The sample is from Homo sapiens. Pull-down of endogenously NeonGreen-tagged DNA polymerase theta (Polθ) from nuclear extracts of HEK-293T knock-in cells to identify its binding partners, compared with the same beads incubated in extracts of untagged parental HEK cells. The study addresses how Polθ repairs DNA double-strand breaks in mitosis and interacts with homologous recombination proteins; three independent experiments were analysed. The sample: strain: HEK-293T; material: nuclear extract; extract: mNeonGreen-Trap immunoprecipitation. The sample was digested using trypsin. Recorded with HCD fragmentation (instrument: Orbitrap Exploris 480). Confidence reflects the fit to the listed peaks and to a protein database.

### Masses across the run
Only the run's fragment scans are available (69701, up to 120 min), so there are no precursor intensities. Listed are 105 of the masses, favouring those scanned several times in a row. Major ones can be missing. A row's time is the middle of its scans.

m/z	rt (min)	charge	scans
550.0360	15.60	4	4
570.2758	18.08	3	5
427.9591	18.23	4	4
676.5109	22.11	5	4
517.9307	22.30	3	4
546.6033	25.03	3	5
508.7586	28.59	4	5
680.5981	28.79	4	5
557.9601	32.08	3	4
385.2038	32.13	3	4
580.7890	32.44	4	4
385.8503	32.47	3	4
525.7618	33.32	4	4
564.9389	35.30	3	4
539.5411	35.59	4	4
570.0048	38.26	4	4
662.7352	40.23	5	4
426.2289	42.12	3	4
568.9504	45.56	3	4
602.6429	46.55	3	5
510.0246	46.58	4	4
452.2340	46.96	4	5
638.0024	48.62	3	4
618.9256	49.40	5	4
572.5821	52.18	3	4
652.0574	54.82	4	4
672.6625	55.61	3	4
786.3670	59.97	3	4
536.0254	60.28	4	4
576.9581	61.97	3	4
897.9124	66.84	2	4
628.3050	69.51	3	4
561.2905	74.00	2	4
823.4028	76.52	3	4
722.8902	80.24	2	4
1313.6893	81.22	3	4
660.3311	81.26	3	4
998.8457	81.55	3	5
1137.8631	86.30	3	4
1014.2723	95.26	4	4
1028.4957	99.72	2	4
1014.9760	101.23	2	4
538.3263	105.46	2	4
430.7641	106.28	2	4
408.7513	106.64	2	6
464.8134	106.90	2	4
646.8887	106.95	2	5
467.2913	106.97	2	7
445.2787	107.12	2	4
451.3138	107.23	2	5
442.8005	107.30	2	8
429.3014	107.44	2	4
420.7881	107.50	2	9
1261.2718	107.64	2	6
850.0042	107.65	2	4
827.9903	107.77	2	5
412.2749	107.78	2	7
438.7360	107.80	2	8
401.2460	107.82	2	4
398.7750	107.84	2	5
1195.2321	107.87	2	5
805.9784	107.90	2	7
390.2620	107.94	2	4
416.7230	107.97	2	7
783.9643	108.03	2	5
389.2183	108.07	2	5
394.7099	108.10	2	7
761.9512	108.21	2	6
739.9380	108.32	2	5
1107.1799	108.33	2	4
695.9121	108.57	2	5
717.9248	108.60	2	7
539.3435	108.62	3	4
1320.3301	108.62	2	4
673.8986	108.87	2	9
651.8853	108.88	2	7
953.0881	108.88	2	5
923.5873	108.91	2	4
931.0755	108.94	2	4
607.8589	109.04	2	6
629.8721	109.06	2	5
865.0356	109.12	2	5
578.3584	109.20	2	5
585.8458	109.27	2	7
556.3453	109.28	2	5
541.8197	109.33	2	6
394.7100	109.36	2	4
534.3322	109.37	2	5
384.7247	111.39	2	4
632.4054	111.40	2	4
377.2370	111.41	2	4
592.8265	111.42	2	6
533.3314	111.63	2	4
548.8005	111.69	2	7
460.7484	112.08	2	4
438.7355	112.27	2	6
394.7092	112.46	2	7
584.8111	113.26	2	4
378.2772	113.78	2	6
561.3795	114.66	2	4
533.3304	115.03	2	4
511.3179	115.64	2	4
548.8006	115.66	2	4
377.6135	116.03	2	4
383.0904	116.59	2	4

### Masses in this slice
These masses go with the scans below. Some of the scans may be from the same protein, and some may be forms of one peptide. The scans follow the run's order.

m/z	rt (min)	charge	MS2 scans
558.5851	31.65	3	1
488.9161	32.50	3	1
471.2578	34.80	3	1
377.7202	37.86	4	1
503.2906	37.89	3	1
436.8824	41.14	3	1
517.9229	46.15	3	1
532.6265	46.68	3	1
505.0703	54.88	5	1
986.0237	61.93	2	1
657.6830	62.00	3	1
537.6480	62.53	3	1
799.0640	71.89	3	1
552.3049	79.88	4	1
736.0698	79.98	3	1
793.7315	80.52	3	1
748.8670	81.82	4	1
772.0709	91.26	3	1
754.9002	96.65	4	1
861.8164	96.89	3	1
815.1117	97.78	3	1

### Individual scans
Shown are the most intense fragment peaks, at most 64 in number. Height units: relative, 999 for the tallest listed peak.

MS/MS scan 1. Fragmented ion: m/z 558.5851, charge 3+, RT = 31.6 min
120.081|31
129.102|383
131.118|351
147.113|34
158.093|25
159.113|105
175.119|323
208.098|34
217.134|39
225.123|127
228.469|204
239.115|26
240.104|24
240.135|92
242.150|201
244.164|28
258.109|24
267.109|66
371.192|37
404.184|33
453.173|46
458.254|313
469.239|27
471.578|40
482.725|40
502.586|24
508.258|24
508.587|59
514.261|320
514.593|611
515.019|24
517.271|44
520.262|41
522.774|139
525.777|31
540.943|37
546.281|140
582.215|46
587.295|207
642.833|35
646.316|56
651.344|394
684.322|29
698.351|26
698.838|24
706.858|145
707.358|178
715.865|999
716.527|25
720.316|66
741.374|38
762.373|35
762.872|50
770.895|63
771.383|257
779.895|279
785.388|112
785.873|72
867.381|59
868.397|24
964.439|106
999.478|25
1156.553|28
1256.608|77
Proposed sequence: WCHHRFPCCRGSGK
Assignment confidence: highly likely
Other contenders: none found
From: POTE ankyrin domain family member B3 (POTEB3, A0JP26) (or a close relative)
What each peak is: {"y1-18": 129.102, "b7": 964.439, "b5": 720.316, "b6": 867.381, "b7^2+": 482.725, "y1": 147.113, "y8^2+": 404.184, "immonium F": 120.081, "y12-17^2+": 684.322}

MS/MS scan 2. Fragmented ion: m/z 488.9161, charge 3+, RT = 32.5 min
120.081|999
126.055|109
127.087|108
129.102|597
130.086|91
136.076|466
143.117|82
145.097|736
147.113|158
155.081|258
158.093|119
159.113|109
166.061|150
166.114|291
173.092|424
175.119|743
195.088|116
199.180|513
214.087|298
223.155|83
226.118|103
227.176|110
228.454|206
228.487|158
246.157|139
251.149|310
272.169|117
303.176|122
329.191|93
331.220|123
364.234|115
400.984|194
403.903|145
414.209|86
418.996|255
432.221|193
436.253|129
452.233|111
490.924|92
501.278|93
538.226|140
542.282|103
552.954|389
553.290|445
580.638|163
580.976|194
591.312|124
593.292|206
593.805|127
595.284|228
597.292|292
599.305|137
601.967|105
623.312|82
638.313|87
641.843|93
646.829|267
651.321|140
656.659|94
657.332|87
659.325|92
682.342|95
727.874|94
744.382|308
Proposed sequence: TAVFQEFSHSRR
Assignment confidence: highly likely
Other contenders: none found
From: ATP-dependent DNA helicase DDX31 (DDX31, Q9H8H2)
What each peak is: {"immonium F": 120.081, "y1": 175.119, "a2": 145.097, "b2": 173.092, "y9^2+": 597.292, "y2^2+": 166.114, "y10^2+": 646.829, "b2-18": 155.081, "y2": 331.220, "y1-17": 158.093, "y11^2+": 682.342, "y10-17^2+": 638.313}

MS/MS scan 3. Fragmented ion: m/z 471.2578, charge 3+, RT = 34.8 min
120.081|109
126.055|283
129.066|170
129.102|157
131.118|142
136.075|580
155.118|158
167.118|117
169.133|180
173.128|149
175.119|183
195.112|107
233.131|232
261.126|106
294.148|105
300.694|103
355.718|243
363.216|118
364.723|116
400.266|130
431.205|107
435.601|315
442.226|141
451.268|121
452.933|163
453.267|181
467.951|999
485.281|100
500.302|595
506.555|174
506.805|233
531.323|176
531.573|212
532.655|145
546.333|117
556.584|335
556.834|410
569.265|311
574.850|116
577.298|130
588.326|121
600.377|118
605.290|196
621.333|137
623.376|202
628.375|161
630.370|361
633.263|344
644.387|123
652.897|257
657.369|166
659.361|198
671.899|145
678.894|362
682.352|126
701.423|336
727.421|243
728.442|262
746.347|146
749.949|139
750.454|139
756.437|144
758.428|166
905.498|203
Proposed sequence: LQQHFVAHYLR
Assignment confidence: highly likely
Other contenders: none found
From: Unconventional myosin-XIX (MYO19, Q96H55)
What each peak is: {"immonium Y": 136.075, "y7": 905.498, "y5": 659.361, "y1": 175.119, "y6": 758.428, "y9-17^2+": 577.298, "y3": 451.268, "y4": 588.326, "immonium F": 120.081}

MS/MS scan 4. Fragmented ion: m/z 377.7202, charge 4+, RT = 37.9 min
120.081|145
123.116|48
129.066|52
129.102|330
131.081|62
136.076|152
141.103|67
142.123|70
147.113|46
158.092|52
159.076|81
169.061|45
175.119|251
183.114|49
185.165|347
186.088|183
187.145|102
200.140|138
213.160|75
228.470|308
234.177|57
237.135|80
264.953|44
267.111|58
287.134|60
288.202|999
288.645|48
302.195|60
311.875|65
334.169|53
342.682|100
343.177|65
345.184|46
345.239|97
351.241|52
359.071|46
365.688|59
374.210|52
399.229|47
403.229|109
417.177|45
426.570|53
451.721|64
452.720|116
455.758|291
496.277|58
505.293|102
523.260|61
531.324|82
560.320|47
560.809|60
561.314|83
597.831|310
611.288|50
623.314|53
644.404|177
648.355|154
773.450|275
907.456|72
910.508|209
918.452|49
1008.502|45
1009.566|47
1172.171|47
Proposed sequence: VLTGQVHELKDLR
Assignment confidence: almost certain
Other contenders: none found
From: Ceramide synthase 1 (CERS1, P27544)
What each peak is: {"y2": 288.202, "a2": 185.165, "y10^2+": 597.831, "y7^2+": 455.758, "y6": 773.450, "y1": 175.119, "y7": 910.508, "internal GQ": 186.088, "y5": 644.404, "y11^2+": 648.355, "y3": 403.229, "y8^2+": 505.293, "y9-17^2+ 13C": 561.314, "y4": 531.324, "internal TG": 159.076, "internal VH": 237.135, "b2": 213.160, "internal TG-28": 131.081, "internal TGQ": 287.134, "y9-17^2+": 560.809, "y1-17": 158.092, "y9-18^2+": 560.320}

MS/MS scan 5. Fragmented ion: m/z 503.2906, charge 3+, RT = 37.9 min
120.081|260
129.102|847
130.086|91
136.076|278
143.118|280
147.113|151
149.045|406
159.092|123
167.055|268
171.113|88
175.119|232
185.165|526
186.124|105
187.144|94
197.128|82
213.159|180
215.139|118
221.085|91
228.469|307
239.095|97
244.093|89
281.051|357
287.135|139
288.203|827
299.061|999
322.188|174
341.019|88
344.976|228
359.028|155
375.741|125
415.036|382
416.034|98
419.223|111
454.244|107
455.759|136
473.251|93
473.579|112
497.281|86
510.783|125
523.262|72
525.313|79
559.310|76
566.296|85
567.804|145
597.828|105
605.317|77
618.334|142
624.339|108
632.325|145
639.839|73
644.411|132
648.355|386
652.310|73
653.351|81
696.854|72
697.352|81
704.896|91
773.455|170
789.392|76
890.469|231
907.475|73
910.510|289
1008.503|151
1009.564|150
Same neutral mass as scan 4, in a different charge state and at about the same time. Recurring here: that scan's y1, y2, y5, y6, y7, y7^2+, y10^2+ and y11^2+.
Proposed sequence: VLTGQVHELKDLR
Assignment confidence: almost certain
Other contenders: none found
From: Ceramide synthase 1 (CERS1, P27544)
What each peak is: {"y2": 288.203, "a2": 185.165, "y11^2+": 648.355, "y7": 910.510, "y1": 175.119, "b2": 213.159, "y6": 773.455, "y8": 1009.564, "internal TGQ": 287.135, "y7^2+": 455.759, "y5": 644.411, "y10^2+": 597.828, "y12^2+": 704.896, "prec-18^3+": 497.281, "y11-17^2+": 639.839}

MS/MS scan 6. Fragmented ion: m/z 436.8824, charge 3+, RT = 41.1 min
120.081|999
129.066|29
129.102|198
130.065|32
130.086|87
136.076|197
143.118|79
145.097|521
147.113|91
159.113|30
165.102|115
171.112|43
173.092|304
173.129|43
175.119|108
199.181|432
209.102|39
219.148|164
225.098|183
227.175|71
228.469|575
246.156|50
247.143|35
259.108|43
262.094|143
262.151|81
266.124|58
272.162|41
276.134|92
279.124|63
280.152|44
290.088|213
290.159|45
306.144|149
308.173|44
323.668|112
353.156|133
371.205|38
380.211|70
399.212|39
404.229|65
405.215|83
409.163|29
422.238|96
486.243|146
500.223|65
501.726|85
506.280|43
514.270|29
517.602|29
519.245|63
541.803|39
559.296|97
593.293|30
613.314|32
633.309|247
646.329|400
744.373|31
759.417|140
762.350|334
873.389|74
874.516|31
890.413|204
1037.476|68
Relative to scan 2, the neutral mass is about 156.10 Da lighter. Shared peaks include that scan's b2 and y1. Shifted by that mass, divided by the ion's charge: that scan's y9^2+ to 519.245 (y8^2+ here).
Proposed sequence: TAVFQEFSHSR
Assignment confidence: almost certain
Other contenders: none found
From: ATP-dependent DNA helicase DDX31 (DDX31, Q9H8H2)
What each peak is: {"immonium F": 120.081, "a2": 145.097, "y6": 762.350, "b2": 173.092, "y5": 633.309, "y7": 890.413, "y4": 486.243, "y1": 175.119, "y2": 262.151, "y7-17": 873.389, "y8": 1037.476, "y8^2+": 519.245, "b3": 272.162, "y3": 399.212}

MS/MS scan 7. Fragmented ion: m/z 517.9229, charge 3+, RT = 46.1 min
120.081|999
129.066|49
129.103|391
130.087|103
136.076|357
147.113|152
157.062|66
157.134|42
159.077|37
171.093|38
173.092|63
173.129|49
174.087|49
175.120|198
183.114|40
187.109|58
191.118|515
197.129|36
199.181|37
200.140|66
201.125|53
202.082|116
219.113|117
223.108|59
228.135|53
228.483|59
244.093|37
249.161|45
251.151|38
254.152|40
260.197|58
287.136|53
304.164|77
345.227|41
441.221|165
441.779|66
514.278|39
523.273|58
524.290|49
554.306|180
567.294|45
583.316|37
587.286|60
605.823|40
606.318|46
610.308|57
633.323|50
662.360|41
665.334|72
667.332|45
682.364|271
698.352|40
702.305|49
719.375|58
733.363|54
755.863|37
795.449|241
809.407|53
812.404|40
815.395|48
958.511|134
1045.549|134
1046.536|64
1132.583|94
Proposed sequence: AFNSSSYLQLHER
Assignment confidence: almost certain
Other contenders: none found
From: Zinc finger protein 490 (ZNF490, Q9ULM2)
What each peak is: {"immonium F": 120.081, "a2": 191.118, "immonium Y": 136.076, "y5": 682.364, "y6": 795.449, "y1": 175.120, "y4": 554.306, "y3": 441.221, "y7": 958.511, "y8": 1045.549, "b2": 219.113, "internal NS": 202.082, "y9": 1132.583, "y2": 304.164, "y5-17": 665.334, "y8^2+": 523.273, "y10^2+": 610.308, "y2-17": 287.136, "internal NS-28": 174.087, "y11^2+": 667.332, "internal LH": 251.151}

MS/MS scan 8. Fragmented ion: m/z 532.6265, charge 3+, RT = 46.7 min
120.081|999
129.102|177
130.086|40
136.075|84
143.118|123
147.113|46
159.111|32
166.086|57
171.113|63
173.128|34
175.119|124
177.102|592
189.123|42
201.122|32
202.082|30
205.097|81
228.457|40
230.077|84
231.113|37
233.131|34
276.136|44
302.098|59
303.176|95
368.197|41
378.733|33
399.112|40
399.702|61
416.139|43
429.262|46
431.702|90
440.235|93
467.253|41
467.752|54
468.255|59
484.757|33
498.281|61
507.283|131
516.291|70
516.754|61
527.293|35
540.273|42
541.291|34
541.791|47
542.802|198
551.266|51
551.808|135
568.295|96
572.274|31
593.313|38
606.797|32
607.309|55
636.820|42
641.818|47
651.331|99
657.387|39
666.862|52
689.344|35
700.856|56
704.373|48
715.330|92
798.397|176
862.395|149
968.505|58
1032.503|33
Proposed sequence: HRLIHVTSSAFTGLG
Assignment confidence: highly likely
Other contenders: none found
From: Unconventional myosin-XIX (MYO19, Q96H55)
What each peak is: {"immonium F": 120.081, "b10-18^2+": 542.802, "b10^2+": 551.808, "b9-18^2+": 507.283, "b9^2+": 516.291, "y2-18": 171.113, "b12-18^2+": 666.862, "b13^2+": 704.373, "b7^2+": 429.262, "y2": 189.123, "b5": 657.387, "b6^2+": 378.733}
Likely co-fragmented peptide: GFNDEGIFM(ox)QHQR, charge 3, m/z 532.24; its peaks: y1 175.119, b2 205.097, y2 303.176, y3 440.235, y4 568.295, y5 715.330, y6 862.395, y8 1032.503

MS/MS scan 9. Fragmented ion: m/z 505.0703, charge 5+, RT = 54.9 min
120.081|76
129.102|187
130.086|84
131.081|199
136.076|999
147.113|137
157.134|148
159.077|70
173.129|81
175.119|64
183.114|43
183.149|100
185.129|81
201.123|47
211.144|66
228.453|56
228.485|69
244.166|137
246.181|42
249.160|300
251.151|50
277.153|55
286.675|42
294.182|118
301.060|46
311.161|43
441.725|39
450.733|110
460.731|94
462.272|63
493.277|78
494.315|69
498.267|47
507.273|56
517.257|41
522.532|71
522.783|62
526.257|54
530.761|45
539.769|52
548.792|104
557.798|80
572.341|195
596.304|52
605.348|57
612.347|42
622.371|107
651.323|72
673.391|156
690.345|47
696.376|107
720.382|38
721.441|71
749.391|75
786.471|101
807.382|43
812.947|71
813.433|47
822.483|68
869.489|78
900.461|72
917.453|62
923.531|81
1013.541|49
Proposed sequence: YLSAPEREHLASMIHLTPTQVK
Assignment confidence: highly likely
Other contenders: none found
From: Homeobox protein Nkx-2.4 (NKX2-4, Q9H2Z4) (or a close relative)
What each peak is: {"immonium Y": 136.076, "a2": 249.160, "y5": 572.341, "y1-18": 129.102, "y6": 673.391, "y1": 147.113, "y18^3+": 696.376, "y7": 786.471, "y1-17": 130.086, "y8": 923.531, "y8^2+": 462.272, "b2": 277.153, "y2": 246.181, "y5^2+": 286.675}

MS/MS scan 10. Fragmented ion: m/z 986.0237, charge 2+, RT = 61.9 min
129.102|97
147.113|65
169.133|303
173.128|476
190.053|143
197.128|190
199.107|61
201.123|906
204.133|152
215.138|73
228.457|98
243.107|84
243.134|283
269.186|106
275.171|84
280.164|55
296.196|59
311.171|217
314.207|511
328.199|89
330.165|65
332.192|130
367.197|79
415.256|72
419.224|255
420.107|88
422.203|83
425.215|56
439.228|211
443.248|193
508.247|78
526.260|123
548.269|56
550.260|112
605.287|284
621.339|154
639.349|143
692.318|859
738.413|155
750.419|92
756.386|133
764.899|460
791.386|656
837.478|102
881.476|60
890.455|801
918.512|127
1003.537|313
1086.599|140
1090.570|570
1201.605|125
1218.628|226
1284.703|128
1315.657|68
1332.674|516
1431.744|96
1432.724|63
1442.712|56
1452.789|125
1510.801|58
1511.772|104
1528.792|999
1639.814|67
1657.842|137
Proposed sequence: SLIEPVNQSIVVSGESGAGK
Assignment confidence: almost certain
Other contenders: none found
From: Unconventional myosin-XIX (MYO19, Q96H55)
What each peak is: {"y16": 1528.792, "b2": 201.123, "y8": 692.318, "y10": 890.455, "y9": 791.386, "y12": 1090.570, "y14": 1332.674, "b3": 314.207, "a2": 173.128, "y16^2+": 764.899, "y11": 1003.537, "internal PV-28": 169.133, "y7": 605.287, "internal IE": 243.134, "y5": 419.224, "y13": 1218.628, "internal PVN": 311.171, "internal PVNQ": 439.228, "b4": 443.248, "internal PV": 197.128, "y2": 204.133, "internal PVNQSI": 639.349, "y17": 1657.842, "y16-17^2+": 756.386, "y4": 332.192, "y13-17": 1201.605, "internal PVNQS": 526.260, "y16-17": 1511.772, "y1-18": 129.102, "y15": 1431.744, "internal NQ": 243.107, "y3": 275.171, "internal IE-28": 215.138, "a4": 415.256, "y14-17": 1315.657, "y17-18": 1639.814, "y1": 147.113, "b8": 881.476, "b3-18": 296.196, "y6": 548.269}

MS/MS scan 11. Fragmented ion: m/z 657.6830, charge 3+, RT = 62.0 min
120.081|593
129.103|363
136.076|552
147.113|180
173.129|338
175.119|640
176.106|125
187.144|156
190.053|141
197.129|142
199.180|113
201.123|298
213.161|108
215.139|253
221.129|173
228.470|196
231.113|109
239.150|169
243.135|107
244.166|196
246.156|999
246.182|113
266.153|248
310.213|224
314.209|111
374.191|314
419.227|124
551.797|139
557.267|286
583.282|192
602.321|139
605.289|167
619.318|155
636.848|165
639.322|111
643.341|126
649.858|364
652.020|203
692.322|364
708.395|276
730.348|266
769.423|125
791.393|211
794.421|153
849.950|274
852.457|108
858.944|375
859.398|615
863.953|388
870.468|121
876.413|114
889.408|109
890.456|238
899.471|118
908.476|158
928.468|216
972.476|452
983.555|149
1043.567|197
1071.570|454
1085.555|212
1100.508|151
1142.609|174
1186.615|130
The same neutral mass as scan 10, in a different charge state and at about the same time. The peaks in common include that scan's b2, b3, y1, y5, y7, y8, y9 and y10.
Proposed sequence: SLIEPVNQSIVVSGESGAGK
Assignment confidence: highly likely
Other contenders: none found
From: Unconventional myosin-XIX (MYO19, Q96H55)
What each peak is: {"y8": 692.322, "y1-18": 129.103, "a2": 173.129, "b2": 201.123, "y10": 890.456, "y9": 791.393, "prec-17^3+": 652.020, "y1": 147.113, "y7": 605.289, "y5": 419.227, "b3": 314.209}

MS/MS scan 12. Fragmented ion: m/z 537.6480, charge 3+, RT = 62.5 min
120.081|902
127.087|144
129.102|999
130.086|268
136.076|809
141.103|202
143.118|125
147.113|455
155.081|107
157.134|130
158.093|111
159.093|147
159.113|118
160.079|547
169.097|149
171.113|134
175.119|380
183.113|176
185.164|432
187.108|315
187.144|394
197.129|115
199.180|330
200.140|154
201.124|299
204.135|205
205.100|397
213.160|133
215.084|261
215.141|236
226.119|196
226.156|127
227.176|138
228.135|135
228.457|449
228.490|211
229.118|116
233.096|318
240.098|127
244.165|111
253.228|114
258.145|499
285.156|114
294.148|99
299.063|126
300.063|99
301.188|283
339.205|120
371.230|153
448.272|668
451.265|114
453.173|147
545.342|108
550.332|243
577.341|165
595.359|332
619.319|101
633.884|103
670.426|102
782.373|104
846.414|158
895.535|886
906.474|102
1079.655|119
Proposed sequence: MTISVALPQLKQPGK
Assignment confidence: almost certain
Other contenders: none found
From: A-kinase anchor protein 17A (AKAP17A, Q02040)
What each peak is: {"y1-18": 129.102, "y8": 895.535, "y8^2+": 448.272, "internal SVA": 258.145, "y1": 147.113, "a2": 205.100, "internal PQLKQ": 595.359, "b2": 233.096, "y2-17": 187.108, "y3": 301.188, "y1-17": 130.086, "b2-18": 215.084, "y2": 204.135, "internal ISVA": 371.230, "internal LPQ": 339.205, "y10": 1079.655, "y6": 670.426}

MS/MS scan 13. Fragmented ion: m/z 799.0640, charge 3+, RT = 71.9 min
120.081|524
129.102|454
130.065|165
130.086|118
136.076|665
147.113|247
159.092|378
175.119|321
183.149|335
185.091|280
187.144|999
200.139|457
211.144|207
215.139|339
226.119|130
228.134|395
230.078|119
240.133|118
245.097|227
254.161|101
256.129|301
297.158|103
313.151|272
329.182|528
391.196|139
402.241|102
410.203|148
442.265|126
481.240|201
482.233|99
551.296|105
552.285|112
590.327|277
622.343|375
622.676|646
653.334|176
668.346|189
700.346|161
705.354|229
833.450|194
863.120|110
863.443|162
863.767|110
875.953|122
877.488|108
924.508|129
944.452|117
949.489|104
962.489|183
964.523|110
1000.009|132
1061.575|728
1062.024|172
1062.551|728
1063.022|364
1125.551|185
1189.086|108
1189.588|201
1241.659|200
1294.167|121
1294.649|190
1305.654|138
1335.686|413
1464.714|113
Proposed sequence: (ac)-AAAGPAAGPTGPEPM(ox)PSYAQLVQR
Assignment confidence: almost certain
Other contenders: none found
From: Ceramide synthase 1 (CERS1, P27544)
What each peak is: {"y9": 1061.575, "immonium Y": 136.076, "a3": 228.134, "y1": 175.119, "b3": 256.129, "b2": 185.091, "b4": 313.151, "b6": 481.240, "y11-64": 1241.659, "y11^2+": 653.334, "y21-17^2+": 1062.024, "b5": 410.203, "y11": 1305.654, "internal AGP": 226.119, "internal PAA": 240.133, "b7": 552.285, "y8": 964.523, "y7": 877.488, "internal AAGP": 297.158, "y3": 402.241}
Likely co-fragmented peptide: TINLYPLTNYTFGTKEPLYEKDSSVAAR, charge 4, m/z 798.66; its peaks: b2 215.139, b3 329.182, b4 442.265, y6 590.327, y7 705.354, y8 833.450, y9 962.489, y10 1125.551, y12 1335.686

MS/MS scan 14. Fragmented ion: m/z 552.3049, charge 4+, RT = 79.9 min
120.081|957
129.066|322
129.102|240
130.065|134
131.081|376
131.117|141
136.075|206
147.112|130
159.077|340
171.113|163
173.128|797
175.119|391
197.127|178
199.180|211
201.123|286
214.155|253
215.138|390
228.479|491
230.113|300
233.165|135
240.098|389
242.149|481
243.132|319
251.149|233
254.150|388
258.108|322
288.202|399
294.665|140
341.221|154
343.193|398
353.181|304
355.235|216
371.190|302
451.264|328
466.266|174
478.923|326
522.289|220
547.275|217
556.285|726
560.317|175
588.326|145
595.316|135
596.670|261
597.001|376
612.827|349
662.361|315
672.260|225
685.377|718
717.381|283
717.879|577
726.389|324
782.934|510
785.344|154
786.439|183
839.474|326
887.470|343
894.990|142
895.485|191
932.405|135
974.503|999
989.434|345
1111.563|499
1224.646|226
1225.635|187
Proposed sequence: ASLEQLLQVLHSTTPHYIR
Assignment confidence: almost certain
Other contenders: none found
From: Unconventional myosin-XIX (MYO19, Q96H55)
What each peak is: {"y8": 974.503, "internal SL-28": 173.128, "y9^2+": 556.285, "y5": 685.377, "y12-17^2+": 717.879, "y13^2+": 782.934, "y9": 1111.563, "internal QL": 242.149, "y2": 288.202, "y5^2+": 343.193, "y1": 175.119, "internal LE-28": 215.138, "internal EQ-18": 240.098, "b3-18": 254.150, "a2": 131.081, "y10^2+": 612.827, "y7": 887.470, "b2": 159.077, "y3": 451.264, "y14^2+": 839.474, "y12^2+": 726.389, "internal EQ": 258.108, "internal LE": 243.132, "y11^2+": 662.361, "y9^3+": 371.190, "internal EQ-28": 230.113, "internal SL": 201.123, "y12-18^2+": 717.381, "internal QL-28": 214.155, "internal LH": 251.149, "y10": 1224.646, "y13^3+": 522.289, "y9-18^2+": 547.275, "internal QLL": 355.235, "immonium Y": 136.075, "y15-17^2+ 13C": 895.485, "internal LQV": 341.221, "y4": 588.326, "y15-17^2+": 894.990, "y4^2+": 294.665}

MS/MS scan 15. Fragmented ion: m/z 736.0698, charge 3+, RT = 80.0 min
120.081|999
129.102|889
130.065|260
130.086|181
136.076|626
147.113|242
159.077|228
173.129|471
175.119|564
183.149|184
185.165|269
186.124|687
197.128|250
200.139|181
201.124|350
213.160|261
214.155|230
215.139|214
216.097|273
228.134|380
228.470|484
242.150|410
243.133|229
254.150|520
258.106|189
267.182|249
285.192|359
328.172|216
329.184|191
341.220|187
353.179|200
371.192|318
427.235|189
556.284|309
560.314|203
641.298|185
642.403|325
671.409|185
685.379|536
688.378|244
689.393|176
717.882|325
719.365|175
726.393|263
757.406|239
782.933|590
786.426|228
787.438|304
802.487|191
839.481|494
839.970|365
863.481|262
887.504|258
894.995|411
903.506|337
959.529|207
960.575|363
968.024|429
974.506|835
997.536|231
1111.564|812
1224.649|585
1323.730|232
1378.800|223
The same neutral mass as scan 14, in a different charge state and at about the same time. The peaks in common include that scan's y5, y8, y9, y9^2+, y10, y12^2+, y13^2+ and y14^2+.
Proposed sequence: ASLEQLLQVLHSTTPHYIR
Assignment confidence: almost certain
Other contenders: none found
From: Unconventional myosin-XIX (MYO19, Q96H55)
What each peak is: {"y8": 974.506, "y9": 1111.564, "immonium Y": 136.076, "y13^2+": 782.933, "y10": 1224.649, "y1": 175.119, "y5": 685.379, "b3-18": 254.150, "y14^2+": 839.481, "y16^2+": 968.024, "y15-17^2+": 894.995, "y15^2+": 903.506, "y12-17^2+": 717.882, "internal LEQ": 371.192, "y9^2+": 556.284, "y12^2+": 726.393, "y11": 1323.730, "b2": 159.077, "y6": 786.426, "internal LQV": 341.220}

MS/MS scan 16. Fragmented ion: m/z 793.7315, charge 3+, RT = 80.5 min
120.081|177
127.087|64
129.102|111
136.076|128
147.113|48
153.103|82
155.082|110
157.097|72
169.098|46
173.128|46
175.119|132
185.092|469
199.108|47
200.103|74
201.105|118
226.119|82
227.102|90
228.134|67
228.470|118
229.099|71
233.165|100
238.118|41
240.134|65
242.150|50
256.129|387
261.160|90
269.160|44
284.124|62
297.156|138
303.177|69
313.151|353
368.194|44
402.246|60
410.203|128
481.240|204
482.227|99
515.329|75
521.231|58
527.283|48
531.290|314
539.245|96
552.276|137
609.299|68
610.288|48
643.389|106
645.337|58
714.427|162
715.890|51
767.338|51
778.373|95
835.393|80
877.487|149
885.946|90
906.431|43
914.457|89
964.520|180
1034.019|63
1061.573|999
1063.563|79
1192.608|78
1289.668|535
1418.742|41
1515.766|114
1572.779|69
Compared with scan 13, this peptide measures about 16.00 Da lighter. The peaks in common include scan 13's b5, b6, b7, y1, y3, y7, y8 and y9. Moved by the same mass, divided by the ion's charge: that scan's y11 to 1289.668, y11^2+ to 645.337.
Proposed sequence: (ac)-AAAGPAAGPTGPEPMPSYAQLVQR
Assignment confidence: almost certain
Other contenders: none found
From: Ceramide synthase 1 (CERS1, P27544)
What each peak is: {"y9": 1061.573, "y11": 1289.668, "b2": 185.092, "b3": 256.129, "b4": 313.151, "y9^2+": 531.290, "b6": 481.240, "y8": 964.520, "y6": 714.427, "y7": 877.487, "internal AAGP": 297.156, "b7": 552.276, "y1": 175.119, "immonium Y": 136.076, "b5": 410.203, "internal PM-28": 201.105, "y13": 1515.766, "internal GP": 155.082, "y5": 643.389, "internal PTGPE": 482.227, "y16^2+": 885.946, "internal PE": 227.102, "y17^2+": 914.457, "internal AGP": 226.119, "y10": 1192.608, "y4": 515.329, "internal AQ": 200.103, "a2": 157.097, "internal PM": 229.099, "y2": 303.177, "y14": 1572.779, "b8": 609.299, "a3": 228.134, "internal PAA": 240.134, "internal GP-28": 127.087, "y20^2+": 1034.019, "internal GPE": 284.124, "y3": 402.246, "y11^2+": 645.337, "internal QL": 242.150, "internal PT": 199.108, "internal PA": 169.098, "b3-18": 238.118}

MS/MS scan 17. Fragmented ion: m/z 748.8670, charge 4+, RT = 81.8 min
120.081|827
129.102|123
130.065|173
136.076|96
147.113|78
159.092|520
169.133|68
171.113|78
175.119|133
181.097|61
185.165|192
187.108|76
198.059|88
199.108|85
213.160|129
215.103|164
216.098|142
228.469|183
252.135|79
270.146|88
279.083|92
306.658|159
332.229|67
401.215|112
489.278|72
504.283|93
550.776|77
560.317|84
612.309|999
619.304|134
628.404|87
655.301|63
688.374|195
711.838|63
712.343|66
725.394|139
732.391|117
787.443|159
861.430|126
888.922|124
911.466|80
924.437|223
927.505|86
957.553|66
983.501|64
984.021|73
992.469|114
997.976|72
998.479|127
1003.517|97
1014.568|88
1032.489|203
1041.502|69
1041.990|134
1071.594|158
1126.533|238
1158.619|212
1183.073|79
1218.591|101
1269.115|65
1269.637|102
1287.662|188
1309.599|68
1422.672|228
Proposed sequence: GASEDERLQWHLPEGAAFSWLPNPER
Assignment confidence: almost certain
Other contenders: none found
From: Unconventional myosin-XIX (MYO19, Q96H55)
What each peak is: {"y5": 612.309, "immonium F": 120.081, "immonium W": 159.092, "b12": 1422.672, "b17^2+": 924.437, "b19-18^2+": 1032.489, "y11": 1287.662, "y5^2+": 306.658, "b3": 216.098, "y6": 725.394, "y1": 175.119, "b18^2+ 13C": 998.479, "b16^2+": 888.922, "y3": 401.215, "y11-18": 1269.637, "y7": 911.466, "b18^2+": 997.976, "b19^2+": 1041.502, "b11": 1309.599, "y18^3+": 712.343, "b11^2+": 655.301, "b12^2+": 711.838}

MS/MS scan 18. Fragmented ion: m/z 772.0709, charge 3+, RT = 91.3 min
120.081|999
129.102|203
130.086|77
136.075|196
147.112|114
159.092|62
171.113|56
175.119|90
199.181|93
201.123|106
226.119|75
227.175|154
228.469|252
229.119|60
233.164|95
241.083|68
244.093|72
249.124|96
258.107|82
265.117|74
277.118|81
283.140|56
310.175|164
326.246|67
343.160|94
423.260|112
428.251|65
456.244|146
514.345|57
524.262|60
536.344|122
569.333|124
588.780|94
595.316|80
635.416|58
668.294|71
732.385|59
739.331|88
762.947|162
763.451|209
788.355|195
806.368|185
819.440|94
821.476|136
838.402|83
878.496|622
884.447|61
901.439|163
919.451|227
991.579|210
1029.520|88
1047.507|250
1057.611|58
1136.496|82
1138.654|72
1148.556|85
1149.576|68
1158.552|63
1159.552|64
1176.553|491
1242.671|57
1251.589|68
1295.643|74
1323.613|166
Proposed sequence: EYLREDLQEFLGGEVLLYK
Assignment confidence: almost certain
Other contenders: none found
From: Unconventional myosin-XIX (MYO19, Q96H55)
What each peak is: {"immonium F": 120.081, "y8": 878.496, "b9": 1176.553, "b8": 1047.507, "b7": 919.451, "y9": 991.579, "y1-18": 129.102, "immonium Y": 136.075, "b6-18": 788.355, "b6": 806.368, "b10": 1323.613, "y2": 310.175, "b7-18": 901.439, "internal LL": 227.175, "y7": 821.476, "y4": 536.344, "y1": 147.112, "y3": 423.260, "internal DL-28": 201.123, "internal EF-28": 249.124, "internal GGEV": 343.160, "b9^2+": 588.780, "internal LL-28": 199.181, "a9": 1148.556, "internal QE": 258.107, "internal EF": 277.118, "y1-17": 130.086, "a2": 265.117, "internal GGE": 244.093, "y10": 1138.654, "internal VLL": 326.246, "b9-18 13C": 1159.552, "b9-18": 1158.552, "b8^2+": 524.262, "internal DL": 229.119, "y5": 635.416, "internal LG": 171.113}

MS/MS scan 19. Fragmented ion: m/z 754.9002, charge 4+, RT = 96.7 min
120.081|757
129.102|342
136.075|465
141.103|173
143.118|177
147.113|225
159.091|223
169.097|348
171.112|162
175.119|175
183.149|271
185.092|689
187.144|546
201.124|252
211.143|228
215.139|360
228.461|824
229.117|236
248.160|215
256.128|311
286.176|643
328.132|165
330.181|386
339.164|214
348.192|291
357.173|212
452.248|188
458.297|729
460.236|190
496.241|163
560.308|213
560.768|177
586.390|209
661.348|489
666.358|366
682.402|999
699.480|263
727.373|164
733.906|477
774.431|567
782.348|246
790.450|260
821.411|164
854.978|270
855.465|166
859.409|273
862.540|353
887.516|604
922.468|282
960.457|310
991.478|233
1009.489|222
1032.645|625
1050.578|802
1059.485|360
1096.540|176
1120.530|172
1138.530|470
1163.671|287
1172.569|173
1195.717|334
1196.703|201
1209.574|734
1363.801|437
Proposed sequence: (ac)-AAATIVHDTSEAVELCPAYGLYLKPITK
Assignment confidence: almost certain
Other contenders: none found
From: A-kinase anchor protein 17A (AKAP17A, Q02040)
What each peak is: {"y12^2+": 682.402, "b12": 1209.574, "y4": 458.297, "b2": 185.092, "internal ATI": 286.176, "y9": 1032.645, "internal TI-28": 187.144, "y13^2+": 733.906, "b11": 1138.530, "immonium Y": 136.075, "y12": 1363.801, "internal TI": 215.139, "y7": 862.540, "internal PA": 169.097, "y1-18": 129.102, "y10": 1195.717, "b3": 256.128, "b9": 922.468, "internal PI-28": 183.149, "y15^2+": 854.978, "y6": 699.480, "y14^2+": 790.450, "internal VE-28": 201.124, "internal VE": 229.117, "b10-18": 991.478, "internal PI": 211.143, "y1": 147.113, "b10": 1009.489, "y2": 248.160, "b4-18": 339.164, "b4": 357.173, "y5": 586.390, "b5-18": 452.248, "internal AV-28": 143.118, "b11-18^2+": 560.768, "internal PA-28": 141.103, "b11-18": 1120.530, "b8": 821.411, "b10-18^2+": 496.241, "internal AV": 171.112}

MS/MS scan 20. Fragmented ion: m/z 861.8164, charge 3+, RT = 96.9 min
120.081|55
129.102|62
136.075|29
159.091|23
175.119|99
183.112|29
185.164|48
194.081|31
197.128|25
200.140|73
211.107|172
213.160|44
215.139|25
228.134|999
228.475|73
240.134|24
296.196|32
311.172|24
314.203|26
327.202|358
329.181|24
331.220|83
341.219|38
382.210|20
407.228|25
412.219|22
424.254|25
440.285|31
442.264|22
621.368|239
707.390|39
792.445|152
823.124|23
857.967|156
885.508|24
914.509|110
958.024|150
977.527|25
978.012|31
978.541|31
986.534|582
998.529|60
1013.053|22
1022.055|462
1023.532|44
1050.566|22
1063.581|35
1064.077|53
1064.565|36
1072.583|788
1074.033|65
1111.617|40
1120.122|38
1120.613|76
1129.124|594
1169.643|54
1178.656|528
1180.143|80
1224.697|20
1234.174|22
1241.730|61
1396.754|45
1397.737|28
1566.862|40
Proposed sequence: VQVLTAGSLMGLGDIISQQLVERR
Assignment confidence: almost certain
Other contenders: none found
From: Mitochondrial inner membrane protein Mpv17 (MPV17, P39210)
What each peak is: {"b2": 228.134, "y20^2+": 1072.583, "y21^2+": 1129.124, "y18^2+": 986.534, "y22^2+": 1178.656, "y19^2+": 1022.055, "b3": 327.202, "y10^2+": 621.368, "b2-17": 211.107, "y15^2+": 857.967, "y14^2+": 792.445, "y17^2+": 958.024, "y16^2+": 914.509, "y1": 175.119, "y2": 331.220, "y21-17^2+": 1120.613, "a2": 200.140, "y10": 1241.730, "y8-17": 998.529, "y22-18^2+": 1169.643, "y20-18^2+ 13C": 1064.077, "internal VL-28": 185.164, "y12-17": 1396.754, "internal VL": 213.160, "y14-17": 1566.862, "y9-17": 1111.617, "y12^2+": 707.390, "internal QVL": 341.219, "y21-18^2+": 1120.122, "y20-18^2+": 1063.581, "b4": 440.285, "internal LT-18": 197.128, "y18-18^2+": 977.527, "internal LT": 215.139, "internal ISQ": 329.181, "internal ISQ-18": 311.172, "y23-17^2+": 1234.174, "internal QVLT": 442.264, "y19-18^2+": 1013.053, "y10-17": 1224.697}

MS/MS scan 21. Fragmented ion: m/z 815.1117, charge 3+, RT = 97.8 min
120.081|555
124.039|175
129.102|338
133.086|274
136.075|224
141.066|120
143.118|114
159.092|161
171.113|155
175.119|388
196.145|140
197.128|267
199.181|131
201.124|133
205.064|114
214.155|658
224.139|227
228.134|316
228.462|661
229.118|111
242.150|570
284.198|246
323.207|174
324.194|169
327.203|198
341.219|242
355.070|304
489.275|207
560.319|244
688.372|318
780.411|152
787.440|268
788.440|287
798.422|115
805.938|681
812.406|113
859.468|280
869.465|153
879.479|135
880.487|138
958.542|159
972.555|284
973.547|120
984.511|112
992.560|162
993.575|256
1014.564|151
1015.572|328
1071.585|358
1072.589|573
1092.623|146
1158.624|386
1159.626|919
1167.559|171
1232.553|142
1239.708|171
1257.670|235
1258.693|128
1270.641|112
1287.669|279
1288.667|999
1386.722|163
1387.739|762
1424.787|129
Relative to scan 20, the neutral mass is about 140.11 Da lighter. Recurring here: that scan's b2, b3 and y1.
Proposed sequence: VQVLTAGSLM(ox)GLGDIISQQLVER
Assignment confidence: highly likely
Other contenders: none found
From: Mitochondrial inner membrane protein Mpv17 (MPV17, P39210)
What each peak is: {"y1": 175.119, "b2": 228.134, "y8": 972.555, "y7": 859.468, "y11": 1257.670, "b3": 327.203}

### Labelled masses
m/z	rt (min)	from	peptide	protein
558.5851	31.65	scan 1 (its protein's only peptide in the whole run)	WCHHRFPCCRGSGK	POTEB3 (or a close relative) (rests on one peptide)
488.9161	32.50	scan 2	TAVFQEFSHSRR	DDX31
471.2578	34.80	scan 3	LQQHFVAHYLR	MYO19
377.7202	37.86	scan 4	VLTGQVHELKDLR	CERS1
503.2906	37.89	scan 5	VLTGQVHELKDLR	CERS1
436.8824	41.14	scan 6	TAVFQEFSHSR	DDX31
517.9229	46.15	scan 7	AFNSSSYLQLHER	ZNF490
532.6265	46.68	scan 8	HRLIHVTSSAFTGLG	MYO19
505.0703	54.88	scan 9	YLSAPEREHLASMIHLTPTQVK	NKX2-4 (or a close relative)
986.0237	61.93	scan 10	SLIEPVNQSIVVSGESGAGK	MYO19
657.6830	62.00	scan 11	SLIEPVNQSIVVSGESGAGK	MYO19
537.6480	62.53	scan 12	MTISVALPQLKQPGK	AKAP17A
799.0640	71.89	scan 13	(ac)-AAAGPAAGPTGPEPM(ox)PSYAQLVQR	CERS1
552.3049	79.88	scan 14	ASLEQLLQVLHSTTPHYIR	MYO19
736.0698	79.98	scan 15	ASLEQLLQVLHSTTPHYIR	MYO19
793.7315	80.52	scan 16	(ac)-AAAGPAAGPTGPEPMPSYAQLVQR	CERS1
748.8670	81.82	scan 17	GASEDERLQWHLPEGAAFSWLPNPER	MYO19
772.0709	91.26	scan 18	EYLREDLQEFLGGEVLLYK	MYO19
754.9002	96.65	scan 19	(ac)-AAATIVHDTSEAVELCPAYGLYLKPITK	AKAP17A
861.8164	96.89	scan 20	VQVLTAGSLMGLGDIISQQLVERR	MPV17
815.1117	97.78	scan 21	VQVLTAGSLM(ox)GLGDIISQQLVER	MPV17

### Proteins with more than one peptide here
- Scans 2 and 6: 2 peptides of ATP-dependent DNA helicase DDX31 (DDX31, Q9H8H2). These scans cover residues 568-579 of its 851 residues.
- Scans 3, 8, 10, 11, 14, 15, 17 and 18: 6 peptides of Unconventional myosin-XIX (MYO19, Q96H55). These scans cover residues 18-36, 119-138, 244-269, 438-448, 600-618 and 956-970 of its 970 residues.
- Scans 4, 5, 13 and 16: 2 peptides of Ceramide synthase 1 (CERS1, P27544). These scans cover residues 2-25 and 309-321 of its 350 residues.
- Scans 12 and 19: 2 peptides of A-kinase anchor protein 17A (AKAP17A, Q02040). These scans cover residues 2-44 of its 695 residues.
- Scans 20 and 21: 2 peptides of Mitochondrial inner membrane protein Mpv17 (MPV17, P39210). These scans cover residues 18-41 of its 176 residues.